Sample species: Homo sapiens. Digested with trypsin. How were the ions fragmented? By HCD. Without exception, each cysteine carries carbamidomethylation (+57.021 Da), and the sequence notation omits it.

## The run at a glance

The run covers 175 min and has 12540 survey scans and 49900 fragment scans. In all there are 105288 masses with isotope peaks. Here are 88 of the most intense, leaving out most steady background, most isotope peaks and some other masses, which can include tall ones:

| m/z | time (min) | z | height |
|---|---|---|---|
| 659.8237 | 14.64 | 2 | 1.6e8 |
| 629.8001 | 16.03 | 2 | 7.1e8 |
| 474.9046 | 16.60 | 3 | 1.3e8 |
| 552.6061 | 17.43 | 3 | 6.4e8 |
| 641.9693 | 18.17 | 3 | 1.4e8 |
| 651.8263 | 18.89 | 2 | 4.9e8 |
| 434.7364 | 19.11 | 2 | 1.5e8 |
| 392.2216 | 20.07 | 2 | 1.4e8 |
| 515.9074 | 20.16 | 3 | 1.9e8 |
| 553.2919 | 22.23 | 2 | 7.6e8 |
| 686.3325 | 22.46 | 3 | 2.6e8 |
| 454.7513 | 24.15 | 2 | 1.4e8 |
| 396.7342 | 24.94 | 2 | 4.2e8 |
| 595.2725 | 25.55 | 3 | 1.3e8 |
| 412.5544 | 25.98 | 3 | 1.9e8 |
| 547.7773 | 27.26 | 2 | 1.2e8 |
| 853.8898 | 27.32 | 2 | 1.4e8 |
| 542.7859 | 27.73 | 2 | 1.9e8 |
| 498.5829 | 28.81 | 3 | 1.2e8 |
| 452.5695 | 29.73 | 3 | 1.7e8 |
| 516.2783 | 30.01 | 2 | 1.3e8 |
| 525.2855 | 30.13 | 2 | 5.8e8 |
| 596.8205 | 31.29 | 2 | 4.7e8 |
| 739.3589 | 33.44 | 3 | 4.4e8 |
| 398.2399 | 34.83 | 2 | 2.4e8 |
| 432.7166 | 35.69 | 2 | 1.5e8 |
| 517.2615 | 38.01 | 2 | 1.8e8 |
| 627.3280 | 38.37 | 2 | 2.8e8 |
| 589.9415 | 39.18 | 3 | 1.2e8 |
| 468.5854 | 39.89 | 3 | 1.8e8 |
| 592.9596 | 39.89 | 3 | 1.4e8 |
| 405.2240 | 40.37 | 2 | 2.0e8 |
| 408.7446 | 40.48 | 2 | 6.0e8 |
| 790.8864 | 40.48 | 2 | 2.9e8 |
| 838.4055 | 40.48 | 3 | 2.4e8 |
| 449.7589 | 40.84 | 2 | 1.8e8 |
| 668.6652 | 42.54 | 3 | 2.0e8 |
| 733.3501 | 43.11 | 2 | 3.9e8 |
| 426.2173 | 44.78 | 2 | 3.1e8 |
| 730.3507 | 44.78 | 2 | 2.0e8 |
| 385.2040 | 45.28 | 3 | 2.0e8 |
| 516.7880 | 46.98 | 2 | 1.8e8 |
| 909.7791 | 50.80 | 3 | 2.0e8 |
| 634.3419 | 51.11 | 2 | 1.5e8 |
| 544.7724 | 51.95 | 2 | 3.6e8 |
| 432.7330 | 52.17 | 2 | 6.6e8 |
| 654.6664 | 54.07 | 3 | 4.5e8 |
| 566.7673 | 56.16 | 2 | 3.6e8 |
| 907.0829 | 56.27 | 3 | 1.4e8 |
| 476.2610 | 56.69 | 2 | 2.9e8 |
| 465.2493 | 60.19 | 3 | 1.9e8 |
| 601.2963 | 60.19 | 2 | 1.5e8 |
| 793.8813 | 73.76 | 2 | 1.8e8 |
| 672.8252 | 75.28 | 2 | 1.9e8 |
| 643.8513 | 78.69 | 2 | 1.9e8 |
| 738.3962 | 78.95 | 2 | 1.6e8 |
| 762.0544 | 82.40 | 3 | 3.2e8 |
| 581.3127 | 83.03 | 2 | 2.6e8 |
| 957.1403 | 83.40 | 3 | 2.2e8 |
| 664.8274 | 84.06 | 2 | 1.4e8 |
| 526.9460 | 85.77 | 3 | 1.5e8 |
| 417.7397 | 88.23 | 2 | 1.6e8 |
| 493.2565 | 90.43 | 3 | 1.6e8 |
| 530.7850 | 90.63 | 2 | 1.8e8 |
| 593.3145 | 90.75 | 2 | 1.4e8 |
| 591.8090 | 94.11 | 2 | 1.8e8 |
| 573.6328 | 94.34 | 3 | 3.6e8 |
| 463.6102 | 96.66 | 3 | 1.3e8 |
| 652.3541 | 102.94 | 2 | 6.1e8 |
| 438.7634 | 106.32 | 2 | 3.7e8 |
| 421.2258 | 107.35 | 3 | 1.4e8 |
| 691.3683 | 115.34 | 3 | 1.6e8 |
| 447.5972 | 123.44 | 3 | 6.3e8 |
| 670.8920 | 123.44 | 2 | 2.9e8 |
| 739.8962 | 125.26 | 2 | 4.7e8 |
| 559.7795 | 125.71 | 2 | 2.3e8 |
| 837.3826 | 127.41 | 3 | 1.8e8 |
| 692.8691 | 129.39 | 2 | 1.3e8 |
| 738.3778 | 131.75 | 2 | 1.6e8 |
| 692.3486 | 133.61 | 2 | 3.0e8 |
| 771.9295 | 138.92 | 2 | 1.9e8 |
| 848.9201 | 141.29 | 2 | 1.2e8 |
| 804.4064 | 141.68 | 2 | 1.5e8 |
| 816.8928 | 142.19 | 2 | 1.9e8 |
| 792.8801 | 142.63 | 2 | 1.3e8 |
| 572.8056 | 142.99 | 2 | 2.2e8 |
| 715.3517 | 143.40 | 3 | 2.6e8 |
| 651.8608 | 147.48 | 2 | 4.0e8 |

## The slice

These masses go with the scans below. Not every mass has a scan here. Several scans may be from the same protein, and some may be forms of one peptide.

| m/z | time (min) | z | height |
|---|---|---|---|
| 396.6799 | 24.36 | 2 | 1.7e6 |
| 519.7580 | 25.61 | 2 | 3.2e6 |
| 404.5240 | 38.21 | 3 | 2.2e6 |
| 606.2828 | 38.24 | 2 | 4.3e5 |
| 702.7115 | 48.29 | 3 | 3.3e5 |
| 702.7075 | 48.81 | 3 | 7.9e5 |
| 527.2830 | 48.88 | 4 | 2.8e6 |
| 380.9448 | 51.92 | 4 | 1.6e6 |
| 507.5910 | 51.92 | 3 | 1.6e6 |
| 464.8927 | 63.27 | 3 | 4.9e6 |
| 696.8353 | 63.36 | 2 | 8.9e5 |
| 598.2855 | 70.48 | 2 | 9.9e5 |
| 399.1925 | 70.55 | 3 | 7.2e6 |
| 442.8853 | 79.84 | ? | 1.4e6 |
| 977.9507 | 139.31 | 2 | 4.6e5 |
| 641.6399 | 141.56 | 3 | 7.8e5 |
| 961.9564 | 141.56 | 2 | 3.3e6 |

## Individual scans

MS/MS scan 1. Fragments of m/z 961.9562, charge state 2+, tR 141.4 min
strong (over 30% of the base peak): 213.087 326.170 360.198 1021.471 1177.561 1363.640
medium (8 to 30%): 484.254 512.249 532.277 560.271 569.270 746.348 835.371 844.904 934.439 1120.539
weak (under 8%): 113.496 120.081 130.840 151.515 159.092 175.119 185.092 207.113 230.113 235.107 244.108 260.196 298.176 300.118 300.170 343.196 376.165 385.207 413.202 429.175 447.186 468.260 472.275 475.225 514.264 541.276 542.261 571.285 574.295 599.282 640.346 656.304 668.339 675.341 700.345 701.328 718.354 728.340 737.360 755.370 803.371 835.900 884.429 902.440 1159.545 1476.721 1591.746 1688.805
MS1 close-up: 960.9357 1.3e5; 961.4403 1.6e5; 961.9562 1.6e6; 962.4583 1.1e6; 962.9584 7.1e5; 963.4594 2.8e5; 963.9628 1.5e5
Fragment matches: imm F = 120.081; imm W = 159.092; y(1) = 175.119; internal-SP = 185.092; a(2) = 207.113; internal-PD = 213.087; b(2) = 235.107; internal-WG = 244.108; internal-SPD = 300.118; internal-LW = 300.170; internal-PDL = 326.170; internal-GVSV = 343.196; y(3) = 360.198; internal-SPDL = 413.202; b(4)-H2O = 429.175; b(4) = 447.186; y(4) = 475.225; internal-PDLW = 512.249; a(5) = 532.277; b(5)-H2O = 542.261; b(5) = 560.271; internal-PDLWG = 569.270; y(5) = 574.295; internal-PDLWGV = 668.339; y(6) = 675.341; a(6) = 718.354; b(6)-H2O = 728.340; b(6) = 746.348; b(7) = 803.371; y(7) = 835.371; y(15)-H2O^2 = 835.900; y(15)^2 = 844.904; b(8)-H2O = 884.429; b(8) = 902.440; y(8) = 934.439; y(9) = 1021.471; y(10) = 1120.539; y(11)-H2O = 1159.545; y(11) = 1177.561; y(12) = 1363.640; y(13) = 1476.721; y(14) = 1591.746; y(15) = 1688.805
Peptide call: FSPDLWGVSVCTVDGQR (prob. 0.99)

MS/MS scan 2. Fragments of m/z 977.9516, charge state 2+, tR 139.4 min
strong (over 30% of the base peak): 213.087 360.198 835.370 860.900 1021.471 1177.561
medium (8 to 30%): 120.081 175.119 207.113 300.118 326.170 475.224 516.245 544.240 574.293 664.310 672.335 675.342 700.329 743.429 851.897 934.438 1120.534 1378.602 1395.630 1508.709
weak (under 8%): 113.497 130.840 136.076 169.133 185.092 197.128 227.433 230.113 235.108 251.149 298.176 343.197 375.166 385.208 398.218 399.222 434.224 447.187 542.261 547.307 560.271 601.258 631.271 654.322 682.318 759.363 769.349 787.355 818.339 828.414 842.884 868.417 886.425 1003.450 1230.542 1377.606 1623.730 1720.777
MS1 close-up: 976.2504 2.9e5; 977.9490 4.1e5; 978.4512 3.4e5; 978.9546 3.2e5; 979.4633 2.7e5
Against scan 1, this peptide measures about 31.99 Da heavier. The peaks in common include scan 1's b(4), b(5), y(1), y(3), y(4), y(5), y(6) and y(11). Moved by the same mass, divided by the ion's charge: scan 1's b(8) to 934.438, y(12) to 1395.630, y(13) to 1508.709, y(14) to 1623.730, y(15)^2 to 860.900.
Fragment matches: imm F = 120.081; y(1) = 175.119; internal-SP = 185.092; a(2) = 207.113; internal-PD = 213.087; b(2) = 235.108; internal-SPD = 300.118; internal-PDL = 326.170; internal-GVSV = 343.197; y(3) = 360.198; internal-W[+31.9898]GV = 375.166; b(4) = 447.187; y(4) = 475.224; b(5)-H2O = 542.261; internal-PDLW[+31.9898] = 544.240; b(5) = 560.271; y(5) = 574.293; internal-PDLW[+31.9898]G = 601.258; y(6) = 675.342; internal-PDLW[+31.9898]GV = 700.329; y(7)-NH3 = 818.339; y(15)-H2O^2 = 851.897; y(15)^2 = 860.900; b(8) = 934.438; b(9)-H2O = 1003.450; b(9) = 1021.471; b(10) = 1120.534; y(11) = 1177.561; y(12)-NH3 = 1378.602; y(12) = 1395.630; y(13) = 1508.709; y(14) = 1623.730
Peptide call: FSPDLW[+31.9898]GVSVCTVDGQR (prob. 0.90)

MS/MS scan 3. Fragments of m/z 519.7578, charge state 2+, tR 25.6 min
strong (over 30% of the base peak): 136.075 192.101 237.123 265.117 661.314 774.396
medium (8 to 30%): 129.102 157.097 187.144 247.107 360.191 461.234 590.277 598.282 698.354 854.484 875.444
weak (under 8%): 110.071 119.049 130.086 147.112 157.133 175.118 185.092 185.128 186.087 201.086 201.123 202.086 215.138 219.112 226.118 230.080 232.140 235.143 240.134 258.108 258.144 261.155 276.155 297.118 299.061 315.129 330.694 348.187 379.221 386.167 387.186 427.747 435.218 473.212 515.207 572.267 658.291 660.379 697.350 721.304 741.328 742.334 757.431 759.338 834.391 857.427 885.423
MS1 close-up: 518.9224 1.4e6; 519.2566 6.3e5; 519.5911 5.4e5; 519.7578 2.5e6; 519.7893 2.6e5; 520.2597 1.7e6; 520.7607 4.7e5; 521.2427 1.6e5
Fragment matches: y(1)-H2O = 129.102; y(1)-NH3 = 130.086; imm Y = 136.075; y(1) = 147.112; internal-IA-CO = 157.133; internal-IA = 185.128; internal-GQ = 186.087; internal-TI-CO = 187.144; internal-AE = 201.086; internal-TI = 215.138; a(2) = 237.123; b(2)-H2O = 247.107; internal-QE = 258.108; y(2)-H2O = 258.144; b(2) = 265.117; y(2) = 276.155; internal-EGQ-H2O = 297.118; internal-EGQ = 315.129; b(3)-H2O = 360.191; internal-AEGQ = 386.167; y(3)-NH3 = 387.186; y(4) = 461.234; y(5)-H2O = 572.267; y(5) = 590.277; y(6) = 661.314; y(7) = 774.396; y(8)-H2O = 857.427; y(8) = 875.444
Peptide call: YTIAEGQEK (prob. 0.99)

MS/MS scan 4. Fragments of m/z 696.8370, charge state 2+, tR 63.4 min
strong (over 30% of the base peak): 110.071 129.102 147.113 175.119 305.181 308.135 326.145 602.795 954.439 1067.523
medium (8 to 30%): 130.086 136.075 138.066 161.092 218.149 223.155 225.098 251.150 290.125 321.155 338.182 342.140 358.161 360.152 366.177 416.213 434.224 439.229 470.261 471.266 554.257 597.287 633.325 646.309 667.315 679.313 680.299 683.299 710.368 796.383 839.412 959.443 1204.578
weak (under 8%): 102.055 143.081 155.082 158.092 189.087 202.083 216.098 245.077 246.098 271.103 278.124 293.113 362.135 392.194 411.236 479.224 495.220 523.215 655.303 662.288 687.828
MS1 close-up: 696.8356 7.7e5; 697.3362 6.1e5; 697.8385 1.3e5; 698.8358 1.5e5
Fragment matches: imm E = 102.055; imm H = 110.071; y(1)-H2O = 129.102; y(1)-NH3 = 130.086; imm Y = 136.075; y(1) = 147.113; a(2) = 161.092; b(2) = 189.087; y(2) = 218.149; internal-HI-CO = 223.155; internal-SH = 225.098; internal-DE = 245.077; internal-HI = 251.150; internal-YE = 293.113; y(3) = 305.181; b(3)-H2O = 308.135; b(3) = 326.145; internal-SHI = 338.182; internal-IDE = 358.161; internal-HID = 366.177; a(4) = 411.236; y(4)-H2O = 416.213; y(4) = 434.224; b(4) = 439.229; internal-HIDE = 495.220; b(5) = 554.257; y(5) = 597.287; y(10)^2 = 602.795; y(11)^2 = 646.309; a(6) = 655.303; b(6) = 683.299; precursor-H2O^2 = 687.828; y(6) = 710.368; b(7) = 796.383; y(7) = 839.412; y(8) = 954.439; b(8) = 959.443; y(9) = 1067.523; y(10) = 1204.578
Peptide call: TSHIDELYESAK (prob. 0.99)

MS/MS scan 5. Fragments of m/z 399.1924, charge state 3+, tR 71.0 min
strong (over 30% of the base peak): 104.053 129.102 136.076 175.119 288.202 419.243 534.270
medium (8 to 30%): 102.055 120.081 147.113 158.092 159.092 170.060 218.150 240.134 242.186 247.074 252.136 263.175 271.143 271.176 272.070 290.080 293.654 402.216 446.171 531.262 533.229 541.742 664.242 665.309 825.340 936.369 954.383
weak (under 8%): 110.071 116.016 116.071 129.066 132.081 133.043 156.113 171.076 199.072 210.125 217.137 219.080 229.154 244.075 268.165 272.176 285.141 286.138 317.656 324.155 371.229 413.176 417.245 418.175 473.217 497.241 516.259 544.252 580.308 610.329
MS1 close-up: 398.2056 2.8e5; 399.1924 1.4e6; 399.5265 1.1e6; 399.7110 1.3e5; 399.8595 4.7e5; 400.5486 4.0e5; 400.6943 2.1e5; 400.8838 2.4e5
Fragment matches: imm E = 102.055; imm M = 104.053; imm C(cam) = 133.043; y(1)-NH3 = 158.092; y(1) = 175.119; y(3)^2 = 210.125; internal-MD-CO = 219.080; b(2) = 242.186; internal-MD = 247.074; y(2)-NH3 = 271.176; internal-EC-H2O = 272.070; y(2) = 288.202; internal-EC = 290.080; y(5)-H2O^2 = 324.155; b(3) = 371.229; y(3)-NH3 = 402.216; y(6)^2 = 413.176; internal-KEC = 418.175; y(3) = 419.243; b(7)-NH3^2 = 446.171; y(4)-H2O = 516.259; b(4) = 531.262; y(8)-NH3^2 = 533.229; y(4) = 534.270; y(8)^2 = 541.742; y(5) = 665.309; y(6) = 825.340; y(7)-H2O = 936.369; y(7) = 954.383
Peptide call: LKECMDMLR (prob. 0.99)

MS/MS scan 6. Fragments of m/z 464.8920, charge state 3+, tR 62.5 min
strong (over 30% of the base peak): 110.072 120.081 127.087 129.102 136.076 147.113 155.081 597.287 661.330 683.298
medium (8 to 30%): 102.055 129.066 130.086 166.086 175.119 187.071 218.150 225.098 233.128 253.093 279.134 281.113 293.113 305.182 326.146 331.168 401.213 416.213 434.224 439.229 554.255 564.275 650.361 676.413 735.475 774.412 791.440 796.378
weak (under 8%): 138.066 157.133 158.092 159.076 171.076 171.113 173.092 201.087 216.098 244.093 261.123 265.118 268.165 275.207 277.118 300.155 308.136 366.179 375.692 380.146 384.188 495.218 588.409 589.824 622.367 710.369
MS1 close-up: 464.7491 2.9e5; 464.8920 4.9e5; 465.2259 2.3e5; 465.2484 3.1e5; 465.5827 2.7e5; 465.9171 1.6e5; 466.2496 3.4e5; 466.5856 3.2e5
The same neutral mass as scan 4, in a different charge state. Recurring here: that scan's b(6), b(7), y(1), y(2), y(3), y(4), y(5) and y(6).
Fragment matches: imm E = 102.055; imm H = 110.072; y(1)-H2O = 129.102; y(1)-NH3 = 130.086; imm Y = 136.076; y(1) = 147.113; b(2)-H2O = 171.076; y(2) = 218.150; y(3) = 305.182; b(3)-H2O = 308.136; b(3) = 326.146; internal-HID = 366.179; internal-YES = 380.146; y(4)-H2O = 416.213; y(4) = 434.224; b(4) = 439.229; internal-HIDE = 495.218; b(5) = 554.255; y(5) = 597.287; b(6) = 683.298; y(6) = 710.369; b(7) = 796.378
Peptide call: TSHIDELYESAK (prob. 0.99)

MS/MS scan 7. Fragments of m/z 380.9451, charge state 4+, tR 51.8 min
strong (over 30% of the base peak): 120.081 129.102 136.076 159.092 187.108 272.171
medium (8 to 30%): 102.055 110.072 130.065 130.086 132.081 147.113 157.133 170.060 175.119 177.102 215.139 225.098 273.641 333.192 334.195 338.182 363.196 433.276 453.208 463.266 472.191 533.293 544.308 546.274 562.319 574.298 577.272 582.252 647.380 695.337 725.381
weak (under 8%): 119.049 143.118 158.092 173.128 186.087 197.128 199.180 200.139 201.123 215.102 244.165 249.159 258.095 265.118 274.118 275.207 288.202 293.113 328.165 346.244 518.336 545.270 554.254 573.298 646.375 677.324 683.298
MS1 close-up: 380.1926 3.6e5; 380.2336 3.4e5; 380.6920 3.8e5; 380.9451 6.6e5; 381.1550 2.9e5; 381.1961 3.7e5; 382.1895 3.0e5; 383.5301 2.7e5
Compared with scan 4, this peptide measures about 128.09 Da heavier. The peaks in common include scan 4's b(5), b(6) and y(1). Shifted by that mass: that scan's y(2) to 346.244 (y(3) here), y(3) to 433.276 (y(4) here), y(4) to 562.319 (y(5) here), y(5) to 725.381 (y(6) here).
Fragment matches: imm E = 102.055; imm H = 110.072; y(1)-H2O = 129.102; y(1)-NH3 = 130.086; imm Y = 136.076; y(1) = 147.113; y(2) = 275.207; internal-SHI = 338.182; y(3) = 346.244; y(6)^2 = 363.196; y(4) = 433.276; internal-SHID = 453.208; y(5)-H2O = 544.308; b(5) = 554.254; y(5) = 562.319; b(6) = 683.298; y(6) = 725.381
Peptide call: TSHIDELYESAKK (prob. 0.99)

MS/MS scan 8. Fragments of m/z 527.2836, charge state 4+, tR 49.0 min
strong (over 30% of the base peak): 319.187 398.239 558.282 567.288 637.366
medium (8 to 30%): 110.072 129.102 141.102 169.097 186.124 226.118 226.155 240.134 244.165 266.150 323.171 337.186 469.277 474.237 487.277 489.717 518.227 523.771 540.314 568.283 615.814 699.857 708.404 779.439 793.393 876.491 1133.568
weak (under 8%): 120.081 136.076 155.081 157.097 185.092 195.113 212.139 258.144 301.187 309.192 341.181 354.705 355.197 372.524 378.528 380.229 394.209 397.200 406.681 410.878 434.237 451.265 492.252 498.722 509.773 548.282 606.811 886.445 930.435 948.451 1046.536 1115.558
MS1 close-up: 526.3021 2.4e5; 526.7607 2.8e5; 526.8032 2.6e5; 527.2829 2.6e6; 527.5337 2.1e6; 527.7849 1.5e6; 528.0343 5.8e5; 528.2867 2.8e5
Fragment matches: imm H = 110.072; y(1)-H2O = 129.102; internal-PG = 155.081; internal-GV = 157.097; b(2)-NH3 = 169.097; internal-SP = 185.092; b(2) = 186.124; internal-PP = 195.113; b(3)-NH3 = 226.118; y(2)-H2O = 226.155; internal-PAA = 240.134; y(2) = 244.165; internal-PPA = 266.150; y(3) = 301.187; y(7)^2 = 319.187; internal-PQP = 323.171; internal-PPAA = 337.186; internal-PGVS = 341.181; y(8)^2 = 354.705; b(12)^3 = 378.528; y(4)-H2O = 380.229; internal-PAAPG = 394.209; b(8)^2 = 397.200; y(4) = 398.239; b(13)^3 = 410.878; internal-PPAAP = 434.237; y(5) = 469.277; b(10)^2 = 474.237; y(11)^2 = 487.277; b(11)^2 = 523.771; y(6) = 540.314; b(12)-H2O^2 = 558.282; b(12)^2 = 567.288; b(6) = 568.283; b(13)-H2O^2 = 606.811; b(13)^2 = 615.814; y(7) = 637.366; b(15)^2 = 699.857; y(8) = 708.404; y(9) = 779.439; b(8) = 793.393; y(10) = 876.491; b(10)-NH3 = 930.435; b(11) = 1046.536; b(12)-H2O = 1115.558; b(12) = 1133.568
Peptide call: GKGSTHPQPGVSPPAAPAAPGPK (prob. 0.99)

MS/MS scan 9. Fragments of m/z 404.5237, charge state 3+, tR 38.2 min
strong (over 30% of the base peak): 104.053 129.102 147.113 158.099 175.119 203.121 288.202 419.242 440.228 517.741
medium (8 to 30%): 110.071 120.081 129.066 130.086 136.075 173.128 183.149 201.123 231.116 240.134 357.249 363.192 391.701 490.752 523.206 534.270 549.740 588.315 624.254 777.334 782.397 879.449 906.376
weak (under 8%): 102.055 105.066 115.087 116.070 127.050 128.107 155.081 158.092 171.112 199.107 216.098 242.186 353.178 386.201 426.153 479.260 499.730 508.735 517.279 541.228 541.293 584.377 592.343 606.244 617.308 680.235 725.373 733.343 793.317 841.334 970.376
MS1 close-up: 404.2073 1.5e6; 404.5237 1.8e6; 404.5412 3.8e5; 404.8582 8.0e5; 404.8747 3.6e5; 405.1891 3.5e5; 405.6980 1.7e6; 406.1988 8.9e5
Relative to scan 5, the neutral mass is about 15.99 Da heavier. Shared peaks include scan 5's b(2), y(1), y(2), y(3) and y(4). Shifted by that mass, divided by the ion's charge: that scan's y(6) to 841.334, y(7) to 970.376, y(8)^2 to 549.740.
Fragment matches: imm E = 102.055; imm M = 104.053; y(1)-NH3 = 158.092; y(1) = 175.119; b(2) = 242.186; y(2) = 288.202; y(3) = 419.242; y(8)-CH4SO^2 = 517.741; y(4) = 534.270; y(8)-NH3^2 = 541.228; y(8)^2 = 549.740; y(5)-CH4SO = 617.308; y(6)-CH4SO = 777.334; b(6) = 793.317; y(6) = 841.334; y(7)-CH4SO = 906.376; y(7) = 970.376
Peptide call: LKECM[+15.9949]DMLR (prob. 0.99)

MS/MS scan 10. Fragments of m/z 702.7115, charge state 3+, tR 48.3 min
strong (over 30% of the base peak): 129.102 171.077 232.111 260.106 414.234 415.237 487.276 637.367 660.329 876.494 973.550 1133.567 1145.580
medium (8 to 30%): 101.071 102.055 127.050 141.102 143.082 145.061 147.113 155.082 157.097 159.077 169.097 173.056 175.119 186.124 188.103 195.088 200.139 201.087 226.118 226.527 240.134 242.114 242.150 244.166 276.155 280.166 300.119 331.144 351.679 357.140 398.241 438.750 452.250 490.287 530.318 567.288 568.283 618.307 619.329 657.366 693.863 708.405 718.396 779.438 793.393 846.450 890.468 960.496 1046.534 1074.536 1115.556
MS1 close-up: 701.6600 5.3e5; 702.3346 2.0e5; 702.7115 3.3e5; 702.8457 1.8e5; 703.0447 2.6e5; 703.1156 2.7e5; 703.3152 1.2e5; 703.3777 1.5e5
Same neutral mass as scan 8, in a different charge state. Recurring here: that scan's b(12)^2, y(2), y(4), y(7), y(8), y(9), y(10) and y(11)^2.
Fragment matches: imm Q = 101.071; y(1)-H2O = 129.102; y(1) = 147.113; b(2)-NH3 = 169.097; b(2) = 186.124; b(3)-NH3 = 226.118; internal-PAA = 240.134; y(2) = 244.166; y(4) = 398.241; y(10)^2 = 438.750; y(5)-NH3 = 452.250; y(11)^2 = 487.276; b(12)^2 = 567.288; b(6) = 568.283; y(7) = 637.367; y(15)^2 = 657.366; y(8) = 708.405; y(9) = 779.438; b(8) = 793.393; y(10) = 876.494; y(11) = 973.550; b(11) = 1046.534; b(12)-H2O = 1115.556; b(12) = 1133.567
Peptide call: GKGSTHPQPGVSPPAAPAAPGPK (prob. 0.90)

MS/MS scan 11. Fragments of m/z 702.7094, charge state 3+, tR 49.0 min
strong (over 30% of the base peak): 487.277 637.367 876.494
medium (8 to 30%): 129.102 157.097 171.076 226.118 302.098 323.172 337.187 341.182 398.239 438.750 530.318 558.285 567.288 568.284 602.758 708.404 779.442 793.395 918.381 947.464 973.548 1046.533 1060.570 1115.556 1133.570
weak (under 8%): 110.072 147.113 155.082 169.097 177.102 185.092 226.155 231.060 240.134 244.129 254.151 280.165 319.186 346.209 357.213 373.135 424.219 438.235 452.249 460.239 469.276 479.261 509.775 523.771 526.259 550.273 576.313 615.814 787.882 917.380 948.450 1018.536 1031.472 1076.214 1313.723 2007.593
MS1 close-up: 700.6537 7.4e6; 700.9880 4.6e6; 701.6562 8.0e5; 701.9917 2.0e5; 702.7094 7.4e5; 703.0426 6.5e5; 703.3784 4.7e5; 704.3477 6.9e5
Same neutral mass as scan 8, at another charge and at about the same time. Recurring here: scan 8's y(4), y(5), y(7), y(7)^2, y(8), y(9), y(10) and y(11)^2.
Fragment matches: imm H = 110.072; y(1)-H2O = 129.102; y(1) = 147.113; internal-PG = 155.082; internal-GV = 157.097; b(2)-NH3 = 169.097; internal-SP = 185.092; b(3)-NH3 = 226.118; y(2)-H2O = 226.155; internal-PAA = 240.134; internal-GVS = 244.129; internal-PGV = 254.151; y(7)^2 = 319.186; internal-PQP = 323.172; internal-PPAA = 337.187; internal-PGVS = 341.182; y(4) = 398.239; internal-PGVSP = 438.235; y(10)^2 = 438.750; y(5)-NH3 = 452.249; y(5) = 469.276; internal-PQPGV = 479.261; y(11)^2 = 487.277; b(11)^2 = 523.771; b(6)-H2O = 550.273; b(12)-H2O^2 = 558.285; b(12)^2 = 567.288; b(6) = 568.284; b(13)^2 = 615.814; y(7) = 637.367; y(8) = 708.404; y(9) = 779.442; b(8) = 793.395; y(10) = 876.494; b(10) = 947.464; y(11) = 973.548; a(11) = 1018.536; b(11) = 1046.533; y(12) = 1060.570; b(12)-H2O = 1115.556; b(12) = 1133.570; y(15) = 1313.723
Peptide call: GKGSTHPQPGVSPPAAPAAPGPK (prob. 0.99)

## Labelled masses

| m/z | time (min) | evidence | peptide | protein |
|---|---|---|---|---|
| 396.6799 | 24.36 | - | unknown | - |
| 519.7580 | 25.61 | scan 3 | YTIAEGQEK | GLS |
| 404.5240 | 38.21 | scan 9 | LKECM[+15.9949]DMLR | GLS |
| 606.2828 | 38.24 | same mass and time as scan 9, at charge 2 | LKECM[+15.9949]DMLR | GLS |
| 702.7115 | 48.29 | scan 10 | GKGSTHPQPGVSPPAAPAAPGPK | GLS |
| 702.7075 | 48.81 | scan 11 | GKGSTHPQPGVSPPAAPAAPGPK | GLS |
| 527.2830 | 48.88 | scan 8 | GKGSTHPQPGVSPPAAPAAPGPK | GLS |
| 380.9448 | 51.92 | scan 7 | TSHIDELYESAKK | GLS |
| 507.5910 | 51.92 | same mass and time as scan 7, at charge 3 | TSHIDELYESAKK | GLS |
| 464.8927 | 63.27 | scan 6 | TSHIDELYESAK | GLS |
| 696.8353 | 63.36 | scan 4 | TSHIDELYESAK | GLS |
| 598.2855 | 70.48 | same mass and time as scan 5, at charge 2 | LKECMDMLR | GLS |
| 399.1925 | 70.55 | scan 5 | LKECMDMLR | GLS |
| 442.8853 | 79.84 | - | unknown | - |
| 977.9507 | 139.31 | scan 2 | FSPDLW[+31.9898]GVSVCTVDGQR | GLS |
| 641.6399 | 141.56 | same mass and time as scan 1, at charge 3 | FSPDLWGVSVCTVDGQR | GLS |
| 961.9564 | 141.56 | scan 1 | FSPDLWGVSVCTVDGQR | GLS |

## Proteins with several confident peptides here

- Scans 1, 2, 3, 4, 5, 6, 7, 8, 9, 10 and 11: 6 peptides of Glutaminase kidney isoform, mitochondrial (GLS, O94925). These scans cover residues 84-106, 145-153, 175-183, 228-240 and 256-272 of its 669 residues.